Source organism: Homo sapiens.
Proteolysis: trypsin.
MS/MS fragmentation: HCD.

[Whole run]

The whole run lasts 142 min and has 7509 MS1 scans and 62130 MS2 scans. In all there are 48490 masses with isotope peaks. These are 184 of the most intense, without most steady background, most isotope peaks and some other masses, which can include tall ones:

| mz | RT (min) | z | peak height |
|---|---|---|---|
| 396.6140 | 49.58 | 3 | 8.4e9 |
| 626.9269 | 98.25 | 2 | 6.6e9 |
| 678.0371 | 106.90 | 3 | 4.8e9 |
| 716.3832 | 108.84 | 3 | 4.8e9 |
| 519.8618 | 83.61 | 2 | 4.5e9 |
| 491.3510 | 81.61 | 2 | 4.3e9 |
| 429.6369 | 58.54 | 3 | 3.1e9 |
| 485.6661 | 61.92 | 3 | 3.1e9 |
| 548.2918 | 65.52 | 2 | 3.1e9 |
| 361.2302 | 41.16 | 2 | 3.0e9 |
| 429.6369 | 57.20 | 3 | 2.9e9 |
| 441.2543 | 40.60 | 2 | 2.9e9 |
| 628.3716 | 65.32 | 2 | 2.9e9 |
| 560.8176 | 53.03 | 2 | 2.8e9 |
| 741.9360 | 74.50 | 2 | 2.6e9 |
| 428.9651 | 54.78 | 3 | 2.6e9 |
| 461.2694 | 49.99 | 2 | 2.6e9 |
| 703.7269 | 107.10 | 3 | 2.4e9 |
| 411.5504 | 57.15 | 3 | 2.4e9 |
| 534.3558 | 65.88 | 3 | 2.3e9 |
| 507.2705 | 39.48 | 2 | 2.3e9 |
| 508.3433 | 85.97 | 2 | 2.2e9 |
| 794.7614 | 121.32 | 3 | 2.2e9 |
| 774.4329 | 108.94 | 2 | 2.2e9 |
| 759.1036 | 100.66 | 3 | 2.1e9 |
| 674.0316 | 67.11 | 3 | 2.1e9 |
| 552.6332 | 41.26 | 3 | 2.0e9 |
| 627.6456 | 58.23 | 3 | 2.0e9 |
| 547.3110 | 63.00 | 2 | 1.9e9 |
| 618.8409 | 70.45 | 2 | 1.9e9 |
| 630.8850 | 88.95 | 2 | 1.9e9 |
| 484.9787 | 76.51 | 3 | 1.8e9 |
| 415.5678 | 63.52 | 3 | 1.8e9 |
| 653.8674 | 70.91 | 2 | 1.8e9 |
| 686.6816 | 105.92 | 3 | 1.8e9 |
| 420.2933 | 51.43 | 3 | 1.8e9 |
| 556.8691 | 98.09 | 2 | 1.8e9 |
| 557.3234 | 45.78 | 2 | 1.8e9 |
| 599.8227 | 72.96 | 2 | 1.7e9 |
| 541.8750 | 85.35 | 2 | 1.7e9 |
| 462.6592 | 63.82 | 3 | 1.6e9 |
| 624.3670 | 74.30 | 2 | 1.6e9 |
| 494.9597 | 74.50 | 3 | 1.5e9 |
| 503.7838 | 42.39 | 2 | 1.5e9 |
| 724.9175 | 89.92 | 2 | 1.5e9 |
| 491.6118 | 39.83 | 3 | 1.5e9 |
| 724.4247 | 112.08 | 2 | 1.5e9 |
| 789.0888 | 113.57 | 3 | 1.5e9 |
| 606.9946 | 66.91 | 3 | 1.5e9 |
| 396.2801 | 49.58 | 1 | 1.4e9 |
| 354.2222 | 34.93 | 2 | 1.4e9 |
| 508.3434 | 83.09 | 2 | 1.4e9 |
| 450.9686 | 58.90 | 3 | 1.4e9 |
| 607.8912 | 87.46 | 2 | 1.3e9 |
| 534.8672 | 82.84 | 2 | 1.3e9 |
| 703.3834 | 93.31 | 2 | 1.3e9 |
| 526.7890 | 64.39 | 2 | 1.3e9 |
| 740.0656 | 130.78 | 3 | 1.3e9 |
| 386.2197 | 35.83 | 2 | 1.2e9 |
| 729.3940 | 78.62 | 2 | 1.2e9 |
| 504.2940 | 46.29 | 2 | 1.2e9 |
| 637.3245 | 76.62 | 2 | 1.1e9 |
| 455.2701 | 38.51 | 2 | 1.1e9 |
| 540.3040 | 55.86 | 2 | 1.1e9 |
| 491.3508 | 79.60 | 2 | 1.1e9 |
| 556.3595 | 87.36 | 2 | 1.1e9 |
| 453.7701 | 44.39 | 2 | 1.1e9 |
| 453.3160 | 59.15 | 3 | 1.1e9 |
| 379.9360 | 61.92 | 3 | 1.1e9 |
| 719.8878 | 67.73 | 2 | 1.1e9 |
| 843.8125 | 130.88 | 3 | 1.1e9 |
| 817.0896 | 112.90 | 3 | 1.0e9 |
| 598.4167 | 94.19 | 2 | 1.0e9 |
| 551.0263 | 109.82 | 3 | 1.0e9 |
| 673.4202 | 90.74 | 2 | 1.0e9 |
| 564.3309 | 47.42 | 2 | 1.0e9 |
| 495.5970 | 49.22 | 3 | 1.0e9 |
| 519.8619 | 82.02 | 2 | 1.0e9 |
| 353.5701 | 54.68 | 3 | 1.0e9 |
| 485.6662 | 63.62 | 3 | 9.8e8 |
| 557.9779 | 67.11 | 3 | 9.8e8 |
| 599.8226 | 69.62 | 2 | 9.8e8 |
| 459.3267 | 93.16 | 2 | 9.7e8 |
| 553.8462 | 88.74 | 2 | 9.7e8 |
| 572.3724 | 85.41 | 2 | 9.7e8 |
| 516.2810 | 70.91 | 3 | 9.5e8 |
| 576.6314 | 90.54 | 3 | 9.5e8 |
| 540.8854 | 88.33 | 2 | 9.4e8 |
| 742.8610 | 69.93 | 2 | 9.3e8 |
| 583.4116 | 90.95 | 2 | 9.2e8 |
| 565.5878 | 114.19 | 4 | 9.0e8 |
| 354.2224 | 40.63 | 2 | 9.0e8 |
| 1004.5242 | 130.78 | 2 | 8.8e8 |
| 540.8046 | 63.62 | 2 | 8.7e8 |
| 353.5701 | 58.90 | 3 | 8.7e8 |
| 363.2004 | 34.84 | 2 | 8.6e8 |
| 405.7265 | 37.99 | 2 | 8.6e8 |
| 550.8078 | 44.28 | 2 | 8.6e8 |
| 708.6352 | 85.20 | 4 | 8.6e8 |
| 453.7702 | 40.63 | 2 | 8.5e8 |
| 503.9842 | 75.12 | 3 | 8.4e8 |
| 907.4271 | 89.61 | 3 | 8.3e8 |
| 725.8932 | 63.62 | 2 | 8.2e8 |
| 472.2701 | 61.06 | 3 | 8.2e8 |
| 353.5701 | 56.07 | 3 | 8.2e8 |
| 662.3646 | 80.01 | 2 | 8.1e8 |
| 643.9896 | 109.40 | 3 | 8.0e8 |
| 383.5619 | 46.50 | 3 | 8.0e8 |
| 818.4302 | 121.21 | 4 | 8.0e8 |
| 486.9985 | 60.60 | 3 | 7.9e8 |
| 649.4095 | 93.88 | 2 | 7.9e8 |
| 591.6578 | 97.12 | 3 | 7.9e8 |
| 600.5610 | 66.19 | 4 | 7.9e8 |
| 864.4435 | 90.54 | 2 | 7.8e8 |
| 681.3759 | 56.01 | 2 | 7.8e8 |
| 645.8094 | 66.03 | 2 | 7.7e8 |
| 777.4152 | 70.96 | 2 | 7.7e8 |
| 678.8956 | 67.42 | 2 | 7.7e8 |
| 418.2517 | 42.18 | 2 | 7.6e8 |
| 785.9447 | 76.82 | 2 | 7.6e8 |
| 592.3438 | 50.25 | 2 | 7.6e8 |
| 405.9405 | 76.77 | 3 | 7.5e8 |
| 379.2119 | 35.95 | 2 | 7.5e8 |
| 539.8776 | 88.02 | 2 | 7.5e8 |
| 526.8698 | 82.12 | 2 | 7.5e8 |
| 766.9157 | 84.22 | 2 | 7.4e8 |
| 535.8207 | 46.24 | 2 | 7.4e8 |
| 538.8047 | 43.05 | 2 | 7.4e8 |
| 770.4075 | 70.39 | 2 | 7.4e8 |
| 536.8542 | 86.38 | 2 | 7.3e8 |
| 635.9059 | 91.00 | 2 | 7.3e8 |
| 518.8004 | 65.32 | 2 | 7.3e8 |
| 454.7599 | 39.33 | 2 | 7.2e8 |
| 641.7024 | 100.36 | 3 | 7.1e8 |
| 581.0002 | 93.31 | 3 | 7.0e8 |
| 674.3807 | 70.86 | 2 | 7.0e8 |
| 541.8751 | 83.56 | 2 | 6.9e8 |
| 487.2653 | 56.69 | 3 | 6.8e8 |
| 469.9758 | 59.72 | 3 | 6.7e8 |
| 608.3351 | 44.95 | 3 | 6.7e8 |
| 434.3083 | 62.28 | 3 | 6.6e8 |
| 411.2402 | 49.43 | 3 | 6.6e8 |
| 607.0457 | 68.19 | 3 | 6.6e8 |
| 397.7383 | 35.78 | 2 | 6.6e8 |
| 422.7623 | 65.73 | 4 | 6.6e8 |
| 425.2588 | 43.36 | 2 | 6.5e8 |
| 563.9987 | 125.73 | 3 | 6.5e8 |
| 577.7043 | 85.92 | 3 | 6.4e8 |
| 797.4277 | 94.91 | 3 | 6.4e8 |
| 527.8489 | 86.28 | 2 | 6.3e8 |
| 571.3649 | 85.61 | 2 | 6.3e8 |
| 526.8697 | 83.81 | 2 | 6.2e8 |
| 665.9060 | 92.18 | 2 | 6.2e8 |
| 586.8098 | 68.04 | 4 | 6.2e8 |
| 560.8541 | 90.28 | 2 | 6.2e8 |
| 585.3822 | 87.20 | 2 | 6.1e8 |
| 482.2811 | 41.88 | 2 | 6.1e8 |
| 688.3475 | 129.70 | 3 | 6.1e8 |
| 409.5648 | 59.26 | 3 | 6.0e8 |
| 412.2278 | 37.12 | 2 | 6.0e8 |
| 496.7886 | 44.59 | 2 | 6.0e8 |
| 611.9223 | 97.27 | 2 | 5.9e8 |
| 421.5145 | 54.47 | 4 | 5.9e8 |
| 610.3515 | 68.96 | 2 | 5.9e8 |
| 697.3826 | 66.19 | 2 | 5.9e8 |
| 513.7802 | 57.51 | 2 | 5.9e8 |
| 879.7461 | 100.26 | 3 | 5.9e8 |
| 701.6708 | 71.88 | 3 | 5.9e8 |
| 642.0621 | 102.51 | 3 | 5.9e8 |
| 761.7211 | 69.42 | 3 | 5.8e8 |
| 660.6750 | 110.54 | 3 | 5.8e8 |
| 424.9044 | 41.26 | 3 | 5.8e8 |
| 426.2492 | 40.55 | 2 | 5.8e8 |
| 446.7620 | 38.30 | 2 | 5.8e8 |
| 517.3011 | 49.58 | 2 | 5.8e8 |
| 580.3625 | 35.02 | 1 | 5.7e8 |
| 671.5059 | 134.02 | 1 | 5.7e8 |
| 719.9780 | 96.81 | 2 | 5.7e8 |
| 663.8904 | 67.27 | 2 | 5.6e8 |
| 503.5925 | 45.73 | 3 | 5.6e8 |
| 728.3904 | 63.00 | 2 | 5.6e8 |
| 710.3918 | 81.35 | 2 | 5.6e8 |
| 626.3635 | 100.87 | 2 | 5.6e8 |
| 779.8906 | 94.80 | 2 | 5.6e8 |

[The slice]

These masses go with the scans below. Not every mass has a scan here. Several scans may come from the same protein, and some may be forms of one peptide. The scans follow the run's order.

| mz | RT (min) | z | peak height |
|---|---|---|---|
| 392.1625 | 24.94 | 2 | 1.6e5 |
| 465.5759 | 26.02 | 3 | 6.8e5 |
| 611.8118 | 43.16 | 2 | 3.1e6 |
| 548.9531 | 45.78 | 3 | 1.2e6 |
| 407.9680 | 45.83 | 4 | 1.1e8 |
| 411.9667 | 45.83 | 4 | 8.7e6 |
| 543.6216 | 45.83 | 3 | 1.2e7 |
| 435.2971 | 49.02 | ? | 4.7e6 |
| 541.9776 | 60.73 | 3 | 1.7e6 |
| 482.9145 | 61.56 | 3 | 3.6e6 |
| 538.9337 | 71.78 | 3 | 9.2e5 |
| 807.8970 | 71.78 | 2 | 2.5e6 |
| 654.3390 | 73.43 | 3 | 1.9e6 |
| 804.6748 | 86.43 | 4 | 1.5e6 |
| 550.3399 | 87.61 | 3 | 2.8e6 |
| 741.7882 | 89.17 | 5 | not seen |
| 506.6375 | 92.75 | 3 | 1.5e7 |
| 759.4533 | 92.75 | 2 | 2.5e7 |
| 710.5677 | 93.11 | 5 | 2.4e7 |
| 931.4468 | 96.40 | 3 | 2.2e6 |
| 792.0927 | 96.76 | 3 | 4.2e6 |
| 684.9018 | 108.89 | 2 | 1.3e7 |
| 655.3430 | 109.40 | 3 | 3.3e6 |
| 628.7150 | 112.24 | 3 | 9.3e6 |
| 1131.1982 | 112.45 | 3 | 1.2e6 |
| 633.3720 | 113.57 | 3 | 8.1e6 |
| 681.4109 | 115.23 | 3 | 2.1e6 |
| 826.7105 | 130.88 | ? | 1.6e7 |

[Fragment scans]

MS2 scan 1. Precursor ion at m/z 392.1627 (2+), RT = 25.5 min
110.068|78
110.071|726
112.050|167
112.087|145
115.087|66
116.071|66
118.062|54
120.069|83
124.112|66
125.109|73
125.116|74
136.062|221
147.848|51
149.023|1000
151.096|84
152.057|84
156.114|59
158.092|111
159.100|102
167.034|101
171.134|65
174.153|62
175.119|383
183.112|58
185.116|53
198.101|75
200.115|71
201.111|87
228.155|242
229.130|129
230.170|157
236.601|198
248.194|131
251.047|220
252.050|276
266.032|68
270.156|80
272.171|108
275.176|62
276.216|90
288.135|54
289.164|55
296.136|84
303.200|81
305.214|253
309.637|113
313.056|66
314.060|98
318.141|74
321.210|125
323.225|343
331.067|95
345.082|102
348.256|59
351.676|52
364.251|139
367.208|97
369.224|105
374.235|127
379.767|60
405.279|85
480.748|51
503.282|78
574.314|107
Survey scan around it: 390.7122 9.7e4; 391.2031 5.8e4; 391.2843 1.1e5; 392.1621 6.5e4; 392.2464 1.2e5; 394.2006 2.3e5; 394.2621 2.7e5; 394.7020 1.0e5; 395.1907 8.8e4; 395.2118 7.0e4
Fragment ions: none
Suggested sequence: no reliable match

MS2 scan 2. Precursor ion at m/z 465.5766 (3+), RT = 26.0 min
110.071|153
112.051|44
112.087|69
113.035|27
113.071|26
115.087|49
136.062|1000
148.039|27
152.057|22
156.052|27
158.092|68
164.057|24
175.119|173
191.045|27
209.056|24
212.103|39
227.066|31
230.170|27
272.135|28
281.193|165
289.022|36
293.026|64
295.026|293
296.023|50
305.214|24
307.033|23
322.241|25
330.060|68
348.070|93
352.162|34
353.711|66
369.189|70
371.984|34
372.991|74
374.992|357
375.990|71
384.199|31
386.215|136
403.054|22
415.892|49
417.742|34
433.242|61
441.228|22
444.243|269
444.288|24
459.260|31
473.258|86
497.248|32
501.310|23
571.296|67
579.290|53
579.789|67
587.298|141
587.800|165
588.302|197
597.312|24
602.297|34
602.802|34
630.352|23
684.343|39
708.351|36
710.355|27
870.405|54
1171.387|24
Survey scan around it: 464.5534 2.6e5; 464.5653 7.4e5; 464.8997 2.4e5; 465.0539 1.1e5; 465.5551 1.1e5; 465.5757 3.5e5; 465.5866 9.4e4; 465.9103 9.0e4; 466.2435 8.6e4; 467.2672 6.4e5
Fragment ions: 444.243 -> p-CH4SO³⁺; 175.119 -> y1; 386.215 -> y3; 369.189 -> y3-NH3; 112.087 -> imm R-NH3; 158.092 -> y1-NH3; 870.405 -> y8-CH4SO; 684.343 -> y6-CH4SO; 602.297 -> b8-NH3²⁺; 602.802 -> b8-NH3²⁺ iso1; 497.248 -> y4-NH3; 272.135 -> y2-NH3; 305.214 -> tag ion; 597.312 -> y5-CH4SO; 630.352 -> b3-NH3; 501.310 -> b2-NH3; 441.228 -> b5²⁺
Suggested sequence: (tmtpro)-RGESM(ox)QPNR
Probability: 0.90
Source protein: Eukaryotic translation initiation factor 3 subunit G (EIF3G, O75821)

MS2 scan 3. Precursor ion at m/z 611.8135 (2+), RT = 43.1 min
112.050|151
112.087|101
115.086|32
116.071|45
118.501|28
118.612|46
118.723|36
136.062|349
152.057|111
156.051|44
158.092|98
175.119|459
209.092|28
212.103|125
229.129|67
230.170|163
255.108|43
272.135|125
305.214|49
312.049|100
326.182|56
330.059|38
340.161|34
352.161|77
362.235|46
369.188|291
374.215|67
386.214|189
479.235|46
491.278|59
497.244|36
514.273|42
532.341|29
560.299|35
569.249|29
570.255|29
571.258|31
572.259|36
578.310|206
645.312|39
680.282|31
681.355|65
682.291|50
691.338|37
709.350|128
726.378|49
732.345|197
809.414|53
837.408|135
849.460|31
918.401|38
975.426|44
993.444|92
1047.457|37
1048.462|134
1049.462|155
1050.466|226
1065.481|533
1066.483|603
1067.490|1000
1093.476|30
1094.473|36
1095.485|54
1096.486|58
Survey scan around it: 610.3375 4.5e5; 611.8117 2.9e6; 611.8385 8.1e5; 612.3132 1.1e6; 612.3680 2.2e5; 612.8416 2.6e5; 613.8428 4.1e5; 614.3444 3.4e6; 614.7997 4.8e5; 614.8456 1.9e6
Fragment ions: 175.119 -> y1; 369.188 -> y3-NH3; 578.310 -> b3; 732.345 -> y6; 386.214 -> y3; 837.408 -> b5; 709.350 -> b4; 272.135 -> y2-NH3; 112.087 -> imm R-NH3; 158.092 -> y1-NH3; 681.355 -> a4; 491.278 -> b2; 809.414 -> a5; 305.214 -> tag ion; 362.235 -> b1; 514.273 -> y4; 645.312 -> y5; 691.338 -> b4-H2O; 497.244 -> y4-NH3; 560.299 -> b3-H2O; 340.161 -> internal QPN
Suggested sequence: (tmtpro)-GESMQPNR
Probability: 0.99
Source protein: Eukaryotic translation initiation factor 3 subunit G (EIF3G, O75821)

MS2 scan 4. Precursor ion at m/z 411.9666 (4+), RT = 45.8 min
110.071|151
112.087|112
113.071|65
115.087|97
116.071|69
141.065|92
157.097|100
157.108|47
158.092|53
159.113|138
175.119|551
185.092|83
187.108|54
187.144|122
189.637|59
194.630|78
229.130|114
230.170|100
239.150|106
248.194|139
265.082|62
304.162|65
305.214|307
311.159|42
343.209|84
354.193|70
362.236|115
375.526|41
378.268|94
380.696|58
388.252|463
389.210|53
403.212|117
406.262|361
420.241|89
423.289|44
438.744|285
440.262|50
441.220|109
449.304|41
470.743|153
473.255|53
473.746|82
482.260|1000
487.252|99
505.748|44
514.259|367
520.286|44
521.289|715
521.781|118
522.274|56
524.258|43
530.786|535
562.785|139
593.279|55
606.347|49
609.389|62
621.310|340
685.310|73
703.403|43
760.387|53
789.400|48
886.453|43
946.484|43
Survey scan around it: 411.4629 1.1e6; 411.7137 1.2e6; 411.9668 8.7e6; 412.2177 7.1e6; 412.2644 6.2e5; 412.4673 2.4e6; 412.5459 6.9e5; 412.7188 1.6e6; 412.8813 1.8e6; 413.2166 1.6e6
Fragment ions: 482.260 -> y8-CH4SO²⁺; 521.289 -> b2; 175.119 -> y1; 530.786 -> y9-CH4SO²⁺; 514.259 -> y8²⁺; 406.262 -> b1; 621.310 -> y5-CH4SO; 305.214 -> tag ion; 438.744 -> y7-CH4SO²⁺; 470.743 -> y7²⁺; 110.071 -> imm H; 562.785 -> y9²⁺; 112.087 -> imm R-NH3; 441.220 -> y3; 378.268 -> a1; 343.209 -> internal SVR; 685.310 -> y5; 304.162 -> y2; 158.092 -> y1-NH3; 440.262 -> internal PSVR; 157.108 -> y1-H2O; 505.748 -> y8-NH3²⁺; 524.258 -> y4-CH4SO; 375.526 -> y9³⁺
Suggested sequence: (tmtpro)-TDPSVRPM(ox)HER
Probability: 0.99
Source protein: OCIA domain-containing protein 1 (OCIAD1, Q9NX40)

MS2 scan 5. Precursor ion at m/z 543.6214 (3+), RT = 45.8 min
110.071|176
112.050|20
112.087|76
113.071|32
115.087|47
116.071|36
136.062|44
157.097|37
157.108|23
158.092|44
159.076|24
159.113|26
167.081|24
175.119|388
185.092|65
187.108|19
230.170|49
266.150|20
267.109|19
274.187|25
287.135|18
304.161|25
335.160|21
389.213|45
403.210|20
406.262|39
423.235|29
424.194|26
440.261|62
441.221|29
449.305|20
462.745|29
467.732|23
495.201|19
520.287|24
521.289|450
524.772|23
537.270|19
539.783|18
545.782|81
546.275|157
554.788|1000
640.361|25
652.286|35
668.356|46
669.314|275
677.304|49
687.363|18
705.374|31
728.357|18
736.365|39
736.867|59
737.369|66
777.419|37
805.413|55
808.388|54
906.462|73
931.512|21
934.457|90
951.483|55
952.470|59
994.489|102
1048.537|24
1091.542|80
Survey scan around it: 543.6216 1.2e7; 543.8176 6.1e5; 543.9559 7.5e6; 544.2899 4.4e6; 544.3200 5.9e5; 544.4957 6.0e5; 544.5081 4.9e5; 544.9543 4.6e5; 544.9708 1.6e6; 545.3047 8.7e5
Against scan 4, the neutral mass is about 15.99 Da lighter. Shared peaks include that scan's b1, b2, y1, y2 and y3. Shifted by that mass, divided by the ion's charge: that scan's y5 to 669.314, y7²⁺ to 462.745, y9²⁺ to 554.788.
Fragment ions: 554.788 -> y9²⁺; 521.289 -> b2; 175.119 -> y1; 669.314 -> y5; 110.071 -> imm H; 546.275 -> y9-NH3²⁺; 994.489 -> y8-NH3; 545.782 -> y9-H2O²⁺; 1091.542 -> y9-NH3; 112.087 -> imm R-NH3; 185.092 -> internal PS; 440.261 -> internal PSVR; 808.388 -> y6-NH3; 668.356 -> internal PSVRPM; 158.092 -> y1-NH3; 406.262 -> b1; 157.097 -> internal PS-CO; 652.286 -> y5-NH3; 705.374 -> b4; 441.221 -> y3; 462.745 -> y7²⁺; 159.113 -> internal SV-CO; 424.194 -> y3-NH3; 304.161 -> y2; 167.081 -> internal PS-H2O; 157.108 -> y1-H2O; 335.160 -> y5²⁺; 267.109 -> internal HE; 495.201 -> internal PMHE; 187.108 -> internal SV; 687.363 -> b4-H2O; 287.135 -> y2-NH3
Suggested sequence: (tmtpro)-TDPSVRPMHER
Probability: 0.99
Source protein: OCIA domain-containing protein 1 (OCIAD1, Q9NX40)

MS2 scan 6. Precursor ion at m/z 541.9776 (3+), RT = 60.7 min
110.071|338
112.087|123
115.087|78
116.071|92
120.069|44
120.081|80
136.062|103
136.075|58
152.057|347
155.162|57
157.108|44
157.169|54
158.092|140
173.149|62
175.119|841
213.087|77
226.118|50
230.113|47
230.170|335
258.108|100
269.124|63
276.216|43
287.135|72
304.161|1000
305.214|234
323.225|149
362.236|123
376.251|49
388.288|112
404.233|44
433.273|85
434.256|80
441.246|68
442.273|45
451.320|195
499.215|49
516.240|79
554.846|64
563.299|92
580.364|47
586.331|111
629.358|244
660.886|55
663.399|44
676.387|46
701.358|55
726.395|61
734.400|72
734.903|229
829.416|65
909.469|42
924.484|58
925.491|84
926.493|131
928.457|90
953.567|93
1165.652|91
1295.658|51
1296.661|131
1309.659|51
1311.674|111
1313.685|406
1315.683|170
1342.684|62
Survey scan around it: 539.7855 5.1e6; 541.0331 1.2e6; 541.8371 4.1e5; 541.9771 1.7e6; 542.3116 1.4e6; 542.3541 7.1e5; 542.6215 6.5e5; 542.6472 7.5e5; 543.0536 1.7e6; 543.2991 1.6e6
Fragment ions: 304.161 -> y2; 175.119 -> y1; 305.214 -> tag ion; 158.092 -> y1-NH3; 112.087 -> imm R-NH3; 563.299 -> b2; 434.256 -> b1; 516.240 -> y4; 287.135 -> y2-NH3; 554.846 -> b4²⁺; 660.886 -> b6²⁺; 499.215 -> y4-NH3; 676.387 -> b3; 157.108 -> y1-H2O
Suggested sequence: (tmtpro)-EELK(tmtpro)PDER
Probability: 0.99
Source protein: Semaphorin-3D (SEMA3D, O95025)

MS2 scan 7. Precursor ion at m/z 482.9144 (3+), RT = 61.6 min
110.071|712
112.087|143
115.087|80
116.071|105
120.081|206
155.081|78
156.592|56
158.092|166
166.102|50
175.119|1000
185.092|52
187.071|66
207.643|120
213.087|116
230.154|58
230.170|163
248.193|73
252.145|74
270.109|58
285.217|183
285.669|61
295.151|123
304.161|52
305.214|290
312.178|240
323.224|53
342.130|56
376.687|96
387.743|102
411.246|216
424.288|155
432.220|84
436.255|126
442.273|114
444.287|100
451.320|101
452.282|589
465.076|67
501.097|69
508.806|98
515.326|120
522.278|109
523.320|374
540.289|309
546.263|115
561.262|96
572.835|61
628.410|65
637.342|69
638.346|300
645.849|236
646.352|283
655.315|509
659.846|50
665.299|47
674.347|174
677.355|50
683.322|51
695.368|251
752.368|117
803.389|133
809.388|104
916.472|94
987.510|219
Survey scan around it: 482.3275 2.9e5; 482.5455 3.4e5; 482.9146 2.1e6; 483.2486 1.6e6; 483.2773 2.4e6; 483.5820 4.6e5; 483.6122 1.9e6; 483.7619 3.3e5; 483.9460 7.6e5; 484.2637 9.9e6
Fragment ions: 175.119 -> y1; 110.071 -> imm H; 452.282 -> b1; 655.315 -> y5; 523.320 -> b2; 540.289 -> y4; 638.346 -> b3; 305.214 -> tag ion; 695.368 -> b4; 312.178 -> y2; 411.246 -> y3; 120.081 -> imm F; 158.092 -> y1-NH3; 424.288 -> a1; 112.087 -> imm R-NH3; 295.151 -> y2-NH3; 752.368 -> y6; 213.087 -> internal PD; 522.278 -> y4-H2O; 809.388 -> y7; 376.687 -> y6²⁺; 155.081 -> internal GP; 187.071 -> internal AD; 270.109 -> internal DGP; 342.130 -> internal PDE; 156.592 -> y2²⁺; 185.092 -> internal PD-CO; 677.355 -> b4-H2O
Suggested sequence: (tmtpro)-FADGPDEVHR
Probability: 0.99
Source protein: Acyl-CoA dehydrogenase family member 10 (ACAD10, Q6JQN1)
Another precursor seems to contribute: (tmtpro)-RALELEQER (3+), giving 304.161 -> y2; 432.220 -> y3; 561.262 -> y4; 674.347 -> y5; 803.389 -> y6; 916.472 -> y7; 987.510 -> y8

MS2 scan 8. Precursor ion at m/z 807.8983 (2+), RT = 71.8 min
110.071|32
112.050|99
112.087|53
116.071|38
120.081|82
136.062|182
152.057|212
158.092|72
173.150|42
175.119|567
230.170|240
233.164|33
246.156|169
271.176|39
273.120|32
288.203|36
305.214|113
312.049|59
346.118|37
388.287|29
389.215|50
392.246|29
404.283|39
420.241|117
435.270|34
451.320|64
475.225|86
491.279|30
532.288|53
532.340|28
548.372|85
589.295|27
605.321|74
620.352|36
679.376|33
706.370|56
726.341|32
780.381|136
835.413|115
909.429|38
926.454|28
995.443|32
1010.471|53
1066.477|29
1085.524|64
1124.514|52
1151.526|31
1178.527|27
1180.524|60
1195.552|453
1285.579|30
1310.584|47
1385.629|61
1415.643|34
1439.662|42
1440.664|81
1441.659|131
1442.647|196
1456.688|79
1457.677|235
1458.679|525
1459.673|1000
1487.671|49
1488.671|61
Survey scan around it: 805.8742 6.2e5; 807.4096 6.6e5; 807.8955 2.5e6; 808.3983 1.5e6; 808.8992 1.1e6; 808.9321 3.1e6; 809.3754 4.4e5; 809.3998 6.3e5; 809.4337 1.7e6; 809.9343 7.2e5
Fragment ions: 175.119 -> y1; 1195.552 -> y10; 780.381 -> y6; 1441.659 -> b10 iso1; 420.241 -> b1; 835.413 -> b5; 305.214 -> tag ion; 120.081 -> imm F; 1440.664 -> b10; 605.321 -> b3; 158.092 -> y1-NH3; 1180.524 -> b8; 706.370 -> b4; 1010.471 -> y8; 112.087 -> imm R-NH3; 532.288 -> y4-NH3; 1124.514 -> y9; 271.176 -> y2-NH3; 909.429 -> y7; 346.118 -> internal C(cam)AN; 288.203 -> y2; 620.352 -> y5; 435.270 -> y3; 995.443 -> b6; 491.279 -> b2; 1066.477 -> b7; 392.246 -> a1; 1178.527 -> y10-NH3
Suggested sequence: (tmtpro)-DANTEC(cam)ANFIR
Probability: 0.99
Source protein: Semaphorin-3D (SEMA3D, O95025)

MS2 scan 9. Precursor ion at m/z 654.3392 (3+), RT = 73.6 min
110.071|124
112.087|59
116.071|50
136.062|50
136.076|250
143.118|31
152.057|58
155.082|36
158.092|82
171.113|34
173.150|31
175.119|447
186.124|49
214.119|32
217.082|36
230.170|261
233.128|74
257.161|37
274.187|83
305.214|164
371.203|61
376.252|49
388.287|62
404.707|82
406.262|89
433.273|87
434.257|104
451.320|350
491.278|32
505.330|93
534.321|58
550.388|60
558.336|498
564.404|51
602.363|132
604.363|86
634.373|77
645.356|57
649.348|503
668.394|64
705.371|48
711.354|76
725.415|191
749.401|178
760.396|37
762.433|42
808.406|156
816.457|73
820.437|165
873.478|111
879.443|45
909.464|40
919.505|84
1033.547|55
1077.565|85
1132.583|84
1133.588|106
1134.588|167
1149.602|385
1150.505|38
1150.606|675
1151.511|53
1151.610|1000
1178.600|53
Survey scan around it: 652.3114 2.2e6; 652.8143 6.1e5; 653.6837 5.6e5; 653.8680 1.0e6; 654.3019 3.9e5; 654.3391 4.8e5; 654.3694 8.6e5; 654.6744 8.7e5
Fragment ions: 175.119 -> y1; 136.076 -> imm Y; 725.415 -> b4; 305.214 -> tag ion; 808.406 -> y8; 110.071 -> imm H; 505.330 -> b2; 406.262 -> b1; 274.187 -> y2; 404.707 -> y8²⁺; 158.092 -> y1-NH3; 711.354 -> y7; 668.394 -> b3; 112.087 -> imm R-NH3; 879.443 -> y9; 257.161 -> y2-NH3
Suggested sequence: (tmtpro)-TVYGLEDAPGGHGEVR
Probability: 0.99
Source protein: Acyl-CoA dehydrogenase family member 10 (ACAD10, Q6JQN1)

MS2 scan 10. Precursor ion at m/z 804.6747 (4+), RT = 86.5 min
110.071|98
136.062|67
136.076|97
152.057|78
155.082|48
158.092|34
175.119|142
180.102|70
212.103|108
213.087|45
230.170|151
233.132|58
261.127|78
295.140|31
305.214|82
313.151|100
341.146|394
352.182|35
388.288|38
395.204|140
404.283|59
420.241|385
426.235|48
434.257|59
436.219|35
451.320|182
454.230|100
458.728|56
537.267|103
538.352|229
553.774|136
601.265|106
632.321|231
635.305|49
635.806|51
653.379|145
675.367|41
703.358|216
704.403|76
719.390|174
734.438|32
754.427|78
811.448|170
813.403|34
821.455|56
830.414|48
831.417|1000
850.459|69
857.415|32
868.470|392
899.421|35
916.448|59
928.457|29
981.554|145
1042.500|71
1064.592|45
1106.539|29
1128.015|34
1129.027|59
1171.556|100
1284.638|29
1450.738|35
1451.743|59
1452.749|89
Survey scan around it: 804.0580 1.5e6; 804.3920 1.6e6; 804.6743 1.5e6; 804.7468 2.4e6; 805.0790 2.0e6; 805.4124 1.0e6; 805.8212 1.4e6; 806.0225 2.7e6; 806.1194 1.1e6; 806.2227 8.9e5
Fragment ions: 175.119 -> y1; 110.071 -> imm H; 136.076 -> imm Y; 305.214 -> tag ion; 704.403 -> b10²⁺; 916.448 -> y7; 434.257 -> b1; 458.728 -> y7²⁺; 821.455 -> b12²⁺; 675.367 -> b16³⁺; 899.421 -> y7-NH3; 158.092 -> y1-NH3
Suggested sequence: (tmtpro)-EPNAEVPRPIPHIGPDYIPTEEERR
Probability: 0.90
Source protein: OCIA domain-containing protein 1 (OCIAD1, Q9NX40)
Another precursor seems to contribute: (tmtpro)-RGEENTDYVNASFIDGYR (3+), giving 395.204 -> y3; 857.415 -> y7; 928.457 -> y8; 1042.500 -> y9; 1106.539 -> b7

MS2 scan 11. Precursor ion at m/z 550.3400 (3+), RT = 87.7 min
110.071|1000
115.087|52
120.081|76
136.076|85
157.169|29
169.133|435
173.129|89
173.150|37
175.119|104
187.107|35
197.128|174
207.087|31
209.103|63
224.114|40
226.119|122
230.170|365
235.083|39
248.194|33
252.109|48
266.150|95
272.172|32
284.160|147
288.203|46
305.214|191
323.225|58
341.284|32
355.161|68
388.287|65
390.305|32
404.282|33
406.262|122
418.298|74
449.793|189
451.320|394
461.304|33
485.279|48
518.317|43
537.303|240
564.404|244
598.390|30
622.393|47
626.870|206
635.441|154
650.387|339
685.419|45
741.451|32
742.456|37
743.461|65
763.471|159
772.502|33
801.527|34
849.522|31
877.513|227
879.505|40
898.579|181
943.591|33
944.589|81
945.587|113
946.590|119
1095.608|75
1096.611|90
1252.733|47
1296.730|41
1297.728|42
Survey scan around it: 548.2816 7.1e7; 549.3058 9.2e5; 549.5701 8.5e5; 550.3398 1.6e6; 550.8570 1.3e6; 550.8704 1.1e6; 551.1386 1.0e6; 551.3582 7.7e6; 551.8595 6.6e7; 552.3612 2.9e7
Fragment ions: 110.071 -> imm H; 451.320 -> y1; 650.387 -> b3; 564.404 -> y2; 537.303 -> b2; 877.513 -> b5; 305.214 -> tag ion; 763.471 -> b4; 635.441 -> y3; 406.262 -> b1; 209.103 -> internal HA; 252.109 -> internal NH; 622.393 -> a3; 224.114 -> internal NH-CO; 772.502 -> y4; 849.522 -> a5
Suggested sequence: (tmtpro)-TMLINHALK(tmtpro)
Probability: 0.99
Source protein: Origin recognition complex subunit 4 (ORC4, O43929)

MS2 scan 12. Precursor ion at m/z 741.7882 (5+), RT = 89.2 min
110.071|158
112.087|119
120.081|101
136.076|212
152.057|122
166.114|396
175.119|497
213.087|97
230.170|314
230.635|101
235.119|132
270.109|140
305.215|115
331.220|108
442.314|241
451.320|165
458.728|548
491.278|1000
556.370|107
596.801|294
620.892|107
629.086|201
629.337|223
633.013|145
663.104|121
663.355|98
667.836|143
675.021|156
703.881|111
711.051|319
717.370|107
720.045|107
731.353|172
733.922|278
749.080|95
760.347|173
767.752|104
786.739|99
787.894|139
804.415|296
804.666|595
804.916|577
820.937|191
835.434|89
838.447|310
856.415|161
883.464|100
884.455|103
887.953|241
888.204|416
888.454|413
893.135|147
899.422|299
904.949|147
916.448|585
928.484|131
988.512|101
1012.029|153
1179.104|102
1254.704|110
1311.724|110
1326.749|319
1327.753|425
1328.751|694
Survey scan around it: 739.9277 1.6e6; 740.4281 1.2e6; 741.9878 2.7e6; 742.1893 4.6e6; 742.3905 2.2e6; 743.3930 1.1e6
Against scan 10, the neutral mass is about 489.23 Da heavier. Recurring here: scan 10's y1, y7 and y7²⁺. Shifted by that mass, divided by the ion's charge: that scan's b16³⁺ to 838.447 (b20³⁺ here).
Fragment ions: 491.278 -> b2; 916.448 -> y7; 458.728 -> y7²⁺; 175.119 -> y1; 166.114 -> y2²⁺; 711.051 -> b16³⁺; 838.447 -> b20³⁺; 899.422 -> y7-NH3; 596.801 -> y9²⁺; 136.076 -> imm Y; 731.353 -> y12²⁺; 856.415 -> y14²⁺; 110.071 -> imm H; 904.949 -> y15²⁺; 633.013 -> b14³⁺; 667.836 -> b9²⁺; 270.109 -> internal GPD; 787.894 -> y13²⁺; 235.119 -> internal PH; 112.087 -> imm R-NH3; 305.215 -> tag ion; 331.220 -> y2; 717.370 -> b10²⁺; 767.752 -> b18³⁺; 120.081 -> imm F; 230.635 -> y3²⁺; 883.464 -> b13-H2O²⁺; 213.087 -> internal PD; 835.434 -> b12-NH3²⁺
Suggested sequence: (tmtpro)-ADFREPNAEVPRPIPHIGPDYIPTEEERR
Probability: 0.90
Source protein: OCIA domain-containing protein 1 (OCIAD1, Q9NX40)

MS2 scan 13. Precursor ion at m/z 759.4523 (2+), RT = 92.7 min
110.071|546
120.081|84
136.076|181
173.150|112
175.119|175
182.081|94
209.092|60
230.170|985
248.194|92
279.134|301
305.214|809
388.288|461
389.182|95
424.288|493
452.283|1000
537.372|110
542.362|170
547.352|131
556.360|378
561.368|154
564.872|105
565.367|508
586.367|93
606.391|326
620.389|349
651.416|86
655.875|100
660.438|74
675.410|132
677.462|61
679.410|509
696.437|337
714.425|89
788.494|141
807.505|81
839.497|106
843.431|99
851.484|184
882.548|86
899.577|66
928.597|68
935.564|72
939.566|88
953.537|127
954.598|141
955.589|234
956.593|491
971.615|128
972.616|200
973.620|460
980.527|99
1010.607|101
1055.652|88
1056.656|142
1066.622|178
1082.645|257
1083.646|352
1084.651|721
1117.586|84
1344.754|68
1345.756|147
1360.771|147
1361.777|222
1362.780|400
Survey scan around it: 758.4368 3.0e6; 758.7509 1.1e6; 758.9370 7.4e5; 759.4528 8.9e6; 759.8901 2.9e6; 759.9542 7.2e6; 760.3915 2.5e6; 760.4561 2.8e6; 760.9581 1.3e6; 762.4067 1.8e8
Fragment ions: 452.283 -> b1; 305.214 -> tag ion; 679.410 -> b3; 565.367 -> b2; 424.288 -> a1; 556.360 -> b4²⁺; 620.389 -> b5²⁺; 279.134 -> y2; 136.076 -> imm Y; 1066.622 -> y6; 788.494 -> internal LNK(tmtpro)Q; 675.410 -> internal NK(tmtpro)Q; 547.352 -> b2-H2O; 953.537 -> y5; 537.372 -> a2; 839.497 -> y4; 389.182 -> y3-H2O; 182.081 -> y1; 651.416 -> a3; 120.081 -> imm F; 660.438 -> internal LNK(tmtpro)
Suggested sequence: (tmtpro)-FLNK(tmtpro)QPY
Probability: 0.98
Source protein: Lysosomal protective protein (CTSA, P10619)

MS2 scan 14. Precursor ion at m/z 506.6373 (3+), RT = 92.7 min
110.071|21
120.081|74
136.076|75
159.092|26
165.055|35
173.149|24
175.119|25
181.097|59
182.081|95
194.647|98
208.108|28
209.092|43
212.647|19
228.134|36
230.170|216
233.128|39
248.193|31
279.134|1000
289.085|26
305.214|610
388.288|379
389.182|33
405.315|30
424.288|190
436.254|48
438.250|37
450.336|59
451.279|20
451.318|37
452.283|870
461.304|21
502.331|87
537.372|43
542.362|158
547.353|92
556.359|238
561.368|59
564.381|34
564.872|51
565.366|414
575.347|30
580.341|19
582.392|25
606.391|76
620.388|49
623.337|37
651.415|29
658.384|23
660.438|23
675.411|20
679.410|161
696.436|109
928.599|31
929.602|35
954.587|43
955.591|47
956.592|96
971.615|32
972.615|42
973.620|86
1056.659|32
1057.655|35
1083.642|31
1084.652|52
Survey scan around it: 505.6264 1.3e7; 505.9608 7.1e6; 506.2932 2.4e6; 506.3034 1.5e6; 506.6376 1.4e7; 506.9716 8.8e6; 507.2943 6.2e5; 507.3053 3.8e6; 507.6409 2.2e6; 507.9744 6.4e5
Same neutral mass as scan 13, at another charge and at about the same time. The peaks in common include that scan's b1, b2, b3, b4²⁺, b5²⁺, y1 and y2.
Fragment ions: 279.134 -> y2; 452.283 -> b1; 305.214 -> tag ion; 565.366 -> b2; 556.359 -> b4²⁺; 424.288 -> a1; 679.410 -> b3; 182.081 -> y1; 547.353 -> b2-H2O; 136.076 -> imm Y; 120.081 -> imm F; 561.368 -> internal K(tmtpro)Q; 620.388 -> b5²⁺; 537.372 -> a2; 228.134 -> internal LN; 389.182 -> y3-H2O; 651.415 -> a3; 660.438 -> internal LNK(tmtpro); 675.411 -> internal NK(tmtpro)Q
Suggested sequence: (tmtpro)-FLNK(tmtpro)QPY
Probability: 0.98
Source protein: Lysosomal protective protein (CTSA, P10619)

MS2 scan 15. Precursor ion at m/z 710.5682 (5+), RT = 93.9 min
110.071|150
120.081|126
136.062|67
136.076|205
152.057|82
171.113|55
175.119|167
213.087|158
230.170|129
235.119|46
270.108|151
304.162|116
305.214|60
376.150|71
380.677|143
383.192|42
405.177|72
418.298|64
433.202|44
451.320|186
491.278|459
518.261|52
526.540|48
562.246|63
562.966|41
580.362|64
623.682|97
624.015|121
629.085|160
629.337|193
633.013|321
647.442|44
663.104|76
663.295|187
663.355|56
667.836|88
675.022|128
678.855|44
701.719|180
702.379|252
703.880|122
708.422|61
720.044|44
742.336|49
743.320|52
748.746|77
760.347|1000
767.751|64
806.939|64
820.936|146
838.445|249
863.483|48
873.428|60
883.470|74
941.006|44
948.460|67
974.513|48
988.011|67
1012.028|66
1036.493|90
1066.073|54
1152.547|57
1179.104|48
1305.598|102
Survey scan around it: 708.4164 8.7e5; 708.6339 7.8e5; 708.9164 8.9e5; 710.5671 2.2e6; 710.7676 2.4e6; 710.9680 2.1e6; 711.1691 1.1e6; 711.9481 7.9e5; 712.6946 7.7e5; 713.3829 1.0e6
Against scan 12, this peptide measures about 156.10 Da lighter. Recurring here: that scan's b2, b9²⁺, b14³⁺, b18³⁺, b20³⁺ and y1. Shifted by that mass, divided by the ion's charge: scan 12's y7 to 760.347 (y6 here), y7²⁺ to 380.677 (y6²⁺ here).
Fragment ions: 760.347 -> y6; 491.278 -> b2; 633.013 -> b14³⁺; 838.445 -> b20³⁺; 136.076 -> imm Y; 663.295 -> y5; 175.119 -> y1; 213.087 -> internal PD; 270.108 -> internal GPD; 110.071 -> imm H; 380.677 -> y6²⁺; 120.081 -> imm F; 304.162 -> y2; 1305.598 -> y11; 1036.493 -> y8; 667.836 -> b9²⁺; 748.746 -> b17³⁺; 883.470 -> b13-H2O²⁺; 376.150 -> internal PDY; 767.751 -> b18³⁺; 562.246 -> y4; 873.428 -> y7; 305.214 -> tag ion; 171.113 -> internal IG; 1066.073 -> b16²⁺; 743.320 -> y6-NH3; 742.336 -> y6-H2O; 235.119 -> internal PH; 433.202 -> y3; 383.192 -> internal IGPD; 562.966 -> b12³⁺
Suggested sequence: (tmtpro)-ADFREPNAEVPRPIPHIGPDYIPTEEER
Probability: 0.99
Source protein: OCIA domain-containing protein 1 (OCIAD1, Q9NX40)

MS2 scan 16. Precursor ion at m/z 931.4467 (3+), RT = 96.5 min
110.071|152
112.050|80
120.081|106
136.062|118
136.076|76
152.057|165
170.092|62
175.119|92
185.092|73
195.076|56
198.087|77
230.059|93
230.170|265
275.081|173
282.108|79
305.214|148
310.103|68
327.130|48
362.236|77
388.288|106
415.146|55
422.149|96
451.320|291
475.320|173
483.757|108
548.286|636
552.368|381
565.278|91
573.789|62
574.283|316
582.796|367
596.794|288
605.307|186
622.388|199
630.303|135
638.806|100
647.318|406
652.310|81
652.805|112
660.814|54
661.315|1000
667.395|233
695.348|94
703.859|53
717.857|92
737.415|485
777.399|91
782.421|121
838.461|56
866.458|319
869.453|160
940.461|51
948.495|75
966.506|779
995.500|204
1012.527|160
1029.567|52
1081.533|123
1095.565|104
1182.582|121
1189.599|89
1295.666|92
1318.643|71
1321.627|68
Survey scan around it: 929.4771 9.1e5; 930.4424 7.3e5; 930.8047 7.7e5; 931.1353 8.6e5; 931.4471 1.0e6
Fragment ions: 275.081 -> b2; 305.214 -> tag ion; 120.081 -> imm F; 1095.565 -> y16-H2O²⁺; 422.149 -> b3; 175.119 -> y1; 1189.599 -> y10; 136.076 -> imm Y; 1318.643 -> y11; 1029.567 -> y9
Suggested sequence: C(cam)NFYDNK(tmtpro)DLEC(cam)VTNLQEVAR
Probability: 0.65
Source protein: Lysosomal protective protein (CTSA, P10619), if the peptide is right

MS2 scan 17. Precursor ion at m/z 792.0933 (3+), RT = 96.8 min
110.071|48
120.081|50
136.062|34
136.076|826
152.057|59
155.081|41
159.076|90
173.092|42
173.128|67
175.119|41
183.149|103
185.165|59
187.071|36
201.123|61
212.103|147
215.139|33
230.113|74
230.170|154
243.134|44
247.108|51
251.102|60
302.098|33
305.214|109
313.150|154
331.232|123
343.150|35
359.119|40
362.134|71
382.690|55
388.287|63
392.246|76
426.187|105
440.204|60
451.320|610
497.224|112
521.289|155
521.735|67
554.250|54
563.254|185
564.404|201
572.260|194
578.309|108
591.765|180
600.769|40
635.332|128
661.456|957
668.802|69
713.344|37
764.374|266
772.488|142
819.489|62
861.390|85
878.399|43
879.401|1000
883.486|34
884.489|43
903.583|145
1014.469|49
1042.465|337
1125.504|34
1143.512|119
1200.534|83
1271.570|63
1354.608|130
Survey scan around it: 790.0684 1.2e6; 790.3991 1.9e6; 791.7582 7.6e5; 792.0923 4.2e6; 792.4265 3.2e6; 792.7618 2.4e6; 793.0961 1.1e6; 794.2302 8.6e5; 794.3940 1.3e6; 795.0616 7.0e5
Fragment ions: 879.401 -> b6; 661.456 -> y3; 136.076 -> imm Y; 451.320 -> y1; 1042.465 -> b7; 764.374 -> b5; 564.404 -> y2; 521.289 -> b2; 212.103 -> internal TGA-H2O; 903.583 -> y5; 772.488 -> y4-H2O; 1354.608 -> b11-H2O; 635.332 -> b4; 331.232 -> y3²⁺; 1143.512 -> b8; 305.214 -> tag ion; 578.309 -> b3; 159.076 -> internal TG; 861.390 -> b6-H2O; 1200.534 -> b9; 392.246 -> b1; 230.113 -> internal TGA; 173.128 -> internal TV-CO; 1271.570 -> b10; 201.123 -> internal TV; 1014.469 -> a7; 243.134 -> internal IE; 173.092 -> internal AT; 155.081 -> internal AT-H2O; 359.119 -> internal GGED; 187.071 -> internal EG; 1125.504 -> b8-H2O; 215.139 -> internal IE-CO; 302.098 -> internal GED
Suggested sequence: (tmtpro)-SEGGEDYTGATVIEPLK(tmtpro)
Probability: 0.99
Source protein: DNA polymerase delta catalytic subunit (POLD1, P28340)

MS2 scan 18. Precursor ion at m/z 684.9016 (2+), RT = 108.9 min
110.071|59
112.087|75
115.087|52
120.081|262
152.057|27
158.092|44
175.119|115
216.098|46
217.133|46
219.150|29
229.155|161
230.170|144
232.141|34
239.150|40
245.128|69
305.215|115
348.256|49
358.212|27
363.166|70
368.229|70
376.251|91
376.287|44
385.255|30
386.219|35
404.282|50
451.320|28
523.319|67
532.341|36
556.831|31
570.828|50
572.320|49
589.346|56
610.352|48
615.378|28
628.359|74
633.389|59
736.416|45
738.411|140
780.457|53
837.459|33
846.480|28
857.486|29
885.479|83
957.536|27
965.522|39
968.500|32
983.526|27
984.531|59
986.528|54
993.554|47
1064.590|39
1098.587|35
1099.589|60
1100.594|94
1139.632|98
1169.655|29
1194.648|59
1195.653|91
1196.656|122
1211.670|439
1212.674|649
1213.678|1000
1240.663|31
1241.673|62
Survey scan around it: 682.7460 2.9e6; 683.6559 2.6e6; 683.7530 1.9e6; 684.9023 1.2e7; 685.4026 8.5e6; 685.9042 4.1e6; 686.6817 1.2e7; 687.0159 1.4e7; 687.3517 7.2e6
Fragment ions: 120.081 -> imm F; 175.119 -> y1; 305.215 -> tag ion; 112.087 -> imm R-NH3; 633.389 -> b3; 589.346 -> y5; 780.457 -> b4; 404.282 -> b1; 572.320 -> y5-NH3; 736.416 -> y6; 376.287 -> a1; 158.092 -> y1-NH3; 965.522 -> y8; 532.341 -> b2; 232.141 -> y2; 837.459 -> y7; 615.378 -> b3-H2O
Suggested sequence: (tmtpro)-VQTFPFLGR
Probability: 0.99
Source protein: DNA polymerase delta catalytic subunit (POLD1, P28340)

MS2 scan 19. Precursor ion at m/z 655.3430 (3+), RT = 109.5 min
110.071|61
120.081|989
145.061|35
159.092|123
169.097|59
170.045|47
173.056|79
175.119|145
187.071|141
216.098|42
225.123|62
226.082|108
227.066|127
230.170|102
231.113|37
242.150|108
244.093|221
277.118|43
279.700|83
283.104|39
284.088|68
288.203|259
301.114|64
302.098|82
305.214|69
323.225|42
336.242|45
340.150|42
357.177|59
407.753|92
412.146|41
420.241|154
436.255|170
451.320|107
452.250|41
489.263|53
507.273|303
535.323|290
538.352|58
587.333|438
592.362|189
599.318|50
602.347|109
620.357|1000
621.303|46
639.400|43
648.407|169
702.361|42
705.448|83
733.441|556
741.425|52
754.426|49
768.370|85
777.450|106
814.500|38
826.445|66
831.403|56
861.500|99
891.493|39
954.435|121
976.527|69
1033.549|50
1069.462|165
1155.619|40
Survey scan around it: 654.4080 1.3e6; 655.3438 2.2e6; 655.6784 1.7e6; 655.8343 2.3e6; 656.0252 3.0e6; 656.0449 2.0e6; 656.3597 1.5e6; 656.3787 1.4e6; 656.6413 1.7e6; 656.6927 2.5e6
Fragment ions: 587.333 -> y5; 535.323 -> b2; 436.255 -> b1; 648.407 -> b3; 175.119 -> y1; 777.450 -> b4; 305.214 -> tag ion; 831.403 -> y7; 702.361 -> y6; 891.493 -> b5
Suggested sequence: (tmtpro)-MVIENELEDPAIMR
Probability: 0.99
Source protein: Protein PAT1 homolog 1 (PATL1, Q86TB9)

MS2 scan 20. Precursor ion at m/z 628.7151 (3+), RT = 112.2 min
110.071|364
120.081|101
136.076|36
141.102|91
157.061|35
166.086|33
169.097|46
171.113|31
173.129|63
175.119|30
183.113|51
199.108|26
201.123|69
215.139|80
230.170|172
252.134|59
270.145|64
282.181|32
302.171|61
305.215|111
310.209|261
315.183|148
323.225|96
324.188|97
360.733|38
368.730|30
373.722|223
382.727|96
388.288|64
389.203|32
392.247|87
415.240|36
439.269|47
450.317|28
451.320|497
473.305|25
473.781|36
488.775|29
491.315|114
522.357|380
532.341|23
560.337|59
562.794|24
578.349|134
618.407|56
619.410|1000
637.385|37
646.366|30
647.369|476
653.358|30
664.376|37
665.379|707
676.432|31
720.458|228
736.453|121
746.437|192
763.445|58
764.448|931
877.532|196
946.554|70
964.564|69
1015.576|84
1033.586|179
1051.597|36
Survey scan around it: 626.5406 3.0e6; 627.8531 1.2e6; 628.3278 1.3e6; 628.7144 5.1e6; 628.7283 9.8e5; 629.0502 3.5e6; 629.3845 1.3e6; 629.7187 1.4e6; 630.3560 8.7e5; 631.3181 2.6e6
Fragment ions: 619.410 -> y3; 764.448 -> b5; 665.379 -> b4; 451.320 -> y1; 647.369 -> b4-H2O; 522.357 -> y2; 310.209 -> y3²⁺; 720.458 -> y4; 877.532 -> b6; 746.437 -> b5-H2O; 1033.586 -> b8-H2O; 578.349 -> b3; 736.453 -> a5; 491.315 -> b2; 305.215 -> tag ion; 141.102 -> internal PA-CO; 392.247 -> b1; 215.139 -> internal LT; 946.554 -> b7-H2O; 964.564 -> b7; 201.123 -> internal LS; 270.145 -> internal TPA; 173.129 -> internal LS-CO; 302.171 -> internal SLT; 252.134 -> internal TPA-H2O; 560.337 -> b3-H2O; 183.113 -> internal LS-H2O; 169.097 -> internal PA; 360.733 -> y4²⁺; 637.385 -> a4; 1051.597 -> b8; 389.203 -> internal SSLT; 171.113 -> internal TP-CO; 199.108 -> internal TP; 473.305 -> b2-H2O
Suggested sequence: (tmtpro)-SVSSVLSSLTPAK(tmtpro)
Probability: 0.99
Source protein: Metastasis-associated protein MTA1 (MTA1, Q13330)

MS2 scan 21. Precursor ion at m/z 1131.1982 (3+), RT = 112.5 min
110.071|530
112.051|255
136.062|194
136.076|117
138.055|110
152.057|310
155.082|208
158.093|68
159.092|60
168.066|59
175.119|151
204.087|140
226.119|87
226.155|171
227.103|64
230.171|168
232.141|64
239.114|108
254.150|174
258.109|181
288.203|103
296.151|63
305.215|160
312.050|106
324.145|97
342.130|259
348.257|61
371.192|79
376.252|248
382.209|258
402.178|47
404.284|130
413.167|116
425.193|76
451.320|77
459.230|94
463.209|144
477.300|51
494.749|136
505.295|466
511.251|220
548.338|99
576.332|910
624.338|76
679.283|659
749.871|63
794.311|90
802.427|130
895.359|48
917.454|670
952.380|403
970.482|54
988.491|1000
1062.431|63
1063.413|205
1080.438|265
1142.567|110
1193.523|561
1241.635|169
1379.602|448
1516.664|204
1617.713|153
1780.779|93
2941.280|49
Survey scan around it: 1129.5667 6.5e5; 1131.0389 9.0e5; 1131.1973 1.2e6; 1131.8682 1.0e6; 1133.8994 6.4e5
Fragment ions: 988.491 -> b7; 576.332 -> b3; 917.454 -> b6; 679.283 -> y6; 1193.523 -> y11; 110.071 -> imm H; 505.295 -> b2; 1379.602 -> y12; 952.380 -> y9; 1080.438 -> y10; 342.130 -> internal PED; 382.209 -> internal PGVQ; 376.252 -> b1; 511.251 -> internal PGVQE; 155.082 -> internal PG; 1063.413 -> y10-NH3; 1516.664 -> y13; 258.109 -> internal QE; 254.150 -> internal PGV; 1241.635 -> b10; 305.215 -> tag ion; 1617.713 -> y14; 175.119 -> y1; 463.209 -> y4; 802.427 -> b5; 136.076 -> imm Y; 413.167 -> internal APED; 1142.567 -> b9; 239.114 -> internal TH; 548.338 -> a3; 324.145 -> internal HW; 1780.779 -> y15; 794.311 -> y7; 226.119 -> internal APG; 371.192 -> internal QEL; 425.193 -> internal THW; 624.338 -> internal PGVQEL; 158.093 -> y1-NH3; 227.103 -> internal PE; 232.141 -> y2; 296.151 -> internal HW-CO; 1062.431 -> y10-H2O; 348.257 -> a1; 159.092 -> imm W; 970.482 -> b7-H2O; 477.300 -> a2; 895.359 -> y8; 402.178 -> internal YTH
Suggested sequence: (tmtpro)-AEAPEDAPGVQELYTHWLQGTDSEC(cam)AGR
Probability: 0.99
Source protein: Cytosolic iron-sulfur assembly component 3 (CIAO3, Q9H6Q4)

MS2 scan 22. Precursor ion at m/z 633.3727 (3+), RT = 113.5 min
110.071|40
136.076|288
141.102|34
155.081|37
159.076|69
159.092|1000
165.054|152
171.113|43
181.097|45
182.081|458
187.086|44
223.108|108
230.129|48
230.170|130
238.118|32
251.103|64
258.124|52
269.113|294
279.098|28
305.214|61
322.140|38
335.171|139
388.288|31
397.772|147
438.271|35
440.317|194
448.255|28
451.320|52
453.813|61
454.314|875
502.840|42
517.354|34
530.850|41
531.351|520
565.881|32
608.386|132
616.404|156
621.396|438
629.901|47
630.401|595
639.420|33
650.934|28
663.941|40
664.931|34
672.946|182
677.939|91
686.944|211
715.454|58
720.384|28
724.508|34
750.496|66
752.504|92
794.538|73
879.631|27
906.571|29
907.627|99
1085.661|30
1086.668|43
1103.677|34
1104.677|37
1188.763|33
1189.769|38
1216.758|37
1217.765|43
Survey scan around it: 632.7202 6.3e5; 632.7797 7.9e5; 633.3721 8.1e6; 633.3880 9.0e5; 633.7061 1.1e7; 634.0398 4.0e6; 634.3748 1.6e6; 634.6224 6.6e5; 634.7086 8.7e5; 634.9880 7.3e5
Fragment ions: 159.092 -> imm W; 454.314 -> b3²⁺; 630.401 -> b7²⁺; 531.351 -> b5²⁺; 182.081 -> y1; 621.396 -> b7-H2O²⁺; 269.113 -> y2; 136.076 -> imm Y; 686.944 -> b8²⁺; 397.772 -> b2²⁺; 907.627 -> b3; 677.939 -> b8-H2O²⁺; 794.538 -> b2; 159.076 -> internal AS; 251.103 -> y2-H2O; 305.214 -> tag ion; 258.124 -> internal WA; 230.129 -> internal WA-CO; 502.840 -> b4²⁺; 322.140 -> y3-H2O; 155.081 -> internal PG; 879.631 -> a3
Suggested sequence: (tmtpro)-GK(tmtpro)LPGPTLWASY
Probability: 0.99
Source protein: Adenine phosphoribosyltransferase (APRT, P07741)

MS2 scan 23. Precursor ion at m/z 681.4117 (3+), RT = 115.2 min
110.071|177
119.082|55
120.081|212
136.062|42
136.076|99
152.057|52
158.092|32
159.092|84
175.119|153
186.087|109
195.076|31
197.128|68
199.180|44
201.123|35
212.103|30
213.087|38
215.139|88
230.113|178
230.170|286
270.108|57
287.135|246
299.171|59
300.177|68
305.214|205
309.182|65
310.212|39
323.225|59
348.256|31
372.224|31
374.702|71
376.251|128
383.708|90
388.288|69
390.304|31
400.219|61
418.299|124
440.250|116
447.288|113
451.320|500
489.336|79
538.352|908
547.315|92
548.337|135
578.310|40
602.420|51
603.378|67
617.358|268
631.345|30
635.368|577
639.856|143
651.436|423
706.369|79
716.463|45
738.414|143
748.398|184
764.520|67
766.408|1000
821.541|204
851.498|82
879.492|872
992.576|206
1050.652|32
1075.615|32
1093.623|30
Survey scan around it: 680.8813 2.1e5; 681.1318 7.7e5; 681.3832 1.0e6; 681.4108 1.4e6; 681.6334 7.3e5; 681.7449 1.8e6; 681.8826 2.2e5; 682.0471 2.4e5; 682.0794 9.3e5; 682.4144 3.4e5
Fragment ions: 766.408 -> b5; 538.352 -> y2; 879.492 -> b6; 635.368 -> b4; 451.320 -> y1; 651.436 -> y3; 617.358 -> b4-H2O; 287.135 -> internal TQG; 992.576 -> b7; 305.214 -> tag ion; 821.541 -> y5; 748.398 -> b5-H2O; 230.113 -> internal TQ; 738.414 -> a5; 548.337 -> b3; 376.251 -> b1; 447.288 -> b2; 186.087 -> internal QG; 215.139 -> internal IT; 851.498 -> a6; 197.128 -> internal IT-H2O; 764.520 -> y4; 400.219 -> internal ITQG; 299.171 -> internal QGL; 201.123 -> internal IS; 1050.652 -> y7; 1075.615 -> b8-H2O; 158.092 -> internal QG-CO; 348.256 -> a1; 1093.623 -> b8; 212.103 -> internal TQ-H2O
Suggested sequence: (tmtpro)-AATSMLITQGLISK(tmtpro)
Probability: 0.99
Source protein: OCIA domain-containing protein 1 (OCIAD1, Q9NX40)

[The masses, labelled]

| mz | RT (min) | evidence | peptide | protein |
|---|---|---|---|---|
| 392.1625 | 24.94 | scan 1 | unknown | - |
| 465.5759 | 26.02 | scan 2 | (tmtpro)-RGESM(ox)QPNR | EIF3G |
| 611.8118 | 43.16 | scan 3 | (tmtpro)-GESMQPNR | EIF3G |
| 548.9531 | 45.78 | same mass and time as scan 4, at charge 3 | (tmtpro)-TDPSVRPM(ox)HER | OCIAD1 |
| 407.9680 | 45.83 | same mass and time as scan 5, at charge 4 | (tmtpro)-TDPSVRPMHER | OCIAD1 |
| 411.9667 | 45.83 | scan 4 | (tmtpro)-TDPSVRPM(ox)HER | OCIAD1 |
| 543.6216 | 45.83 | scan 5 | (tmtpro)-TDPSVRPMHER | OCIAD1 |
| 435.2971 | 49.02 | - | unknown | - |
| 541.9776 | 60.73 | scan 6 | (tmtpro)-EELK(tmtpro)PDER | SEMA3D |
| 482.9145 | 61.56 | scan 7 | (tmtpro)-FADGPDEVHR | ACAD10 |
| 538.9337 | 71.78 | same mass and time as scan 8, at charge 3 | (tmtpro)-DANTEC(cam)ANFIR | SEMA3D |
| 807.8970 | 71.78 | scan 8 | (tmtpro)-DANTEC(cam)ANFIR | SEMA3D |
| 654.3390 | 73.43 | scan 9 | (tmtpro)-TVYGLEDAPGGHGEVR | ACAD10 |
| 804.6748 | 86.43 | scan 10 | (tmtpro)-EPNAEVPRPIPHIGPDYIPTEEERR | OCIAD1 |
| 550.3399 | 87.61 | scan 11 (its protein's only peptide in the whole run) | (tmtpro)-TMLINHALK(tmtpro) | ORC4 (rests on one peptide) |
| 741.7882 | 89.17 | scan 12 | (tmtpro)-ADFREPNAEVPRPIPHIGPDYIPTEEERR | OCIAD1 |
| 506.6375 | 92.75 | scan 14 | (tmtpro)-FLNK(tmtpro)QPY | CTSA |
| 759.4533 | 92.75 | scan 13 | (tmtpro)-FLNK(tmtpro)QPY | CTSA |
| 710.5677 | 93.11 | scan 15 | (tmtpro)-ADFREPNAEVPRPIPHIGPDYIPTEEER | OCIAD1 |
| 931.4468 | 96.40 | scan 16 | C(cam)NFYDNK(tmtpro)DLEC(cam)VTNLQEVAR (uncertain) | CTSA, if the peptide is right |
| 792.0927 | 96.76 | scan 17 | (tmtpro)-SEGGEDYTGATVIEPLK(tmtpro) | POLD1 |
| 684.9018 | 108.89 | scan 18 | (tmtpro)-VQTFPFLGR | POLD1 |
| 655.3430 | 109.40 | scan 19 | (tmtpro)-MVIENELEDPAIMR | PATL1 |
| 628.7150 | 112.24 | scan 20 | (tmtpro)-SVSSVLSSLTPAK(tmtpro) | MTA1 |
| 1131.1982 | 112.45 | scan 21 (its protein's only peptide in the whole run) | (tmtpro)-AEAPEDAPGVQELYTHWLQGTDSEC(cam)AGR | CIAO3 (rests on one peptide) |
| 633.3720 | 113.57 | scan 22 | (tmtpro)-GK(tmtpro)LPGPTLWASY | APRT |
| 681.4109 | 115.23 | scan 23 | (tmtpro)-AATSMLITQGLISK(tmtpro) | OCIAD1 |
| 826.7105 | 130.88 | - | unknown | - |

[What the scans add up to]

- Scans 2 and 3: 2 peptides of Eukaryotic translation initiation factor 3 subunit G (EIF3G, O75821). These scans cover residues 225-233 of its 320 residues.
- Scans 4, 5, 10, 12, 15 and 23: 5 peptides of OCIA domain-containing protein 1 (OCIAD1, Q9NX40). These scans cover residues 5-33, 51-64 and 218-228 of its 245 residues.
- Scans 6 and 8: 2 peptides of Semaphorin-3D (SEMA3D, O95025). These scans cover residues 123-133 and 635-642 of its 777 residues.
- Scans 7 and 9: 2 peptides of Acyl-CoA dehydrogenase family member 10 (ACAD10, Q6JQN1). These scans cover residues 873-888 and 1038-1047 of its 1059 residues.
- Scans 17 and 18: 2 peptides of DNA polymerase delta catalytic subunit (POLD1, P28340). These scans cover residues 415-423 and 575-591 of its 1107 residues.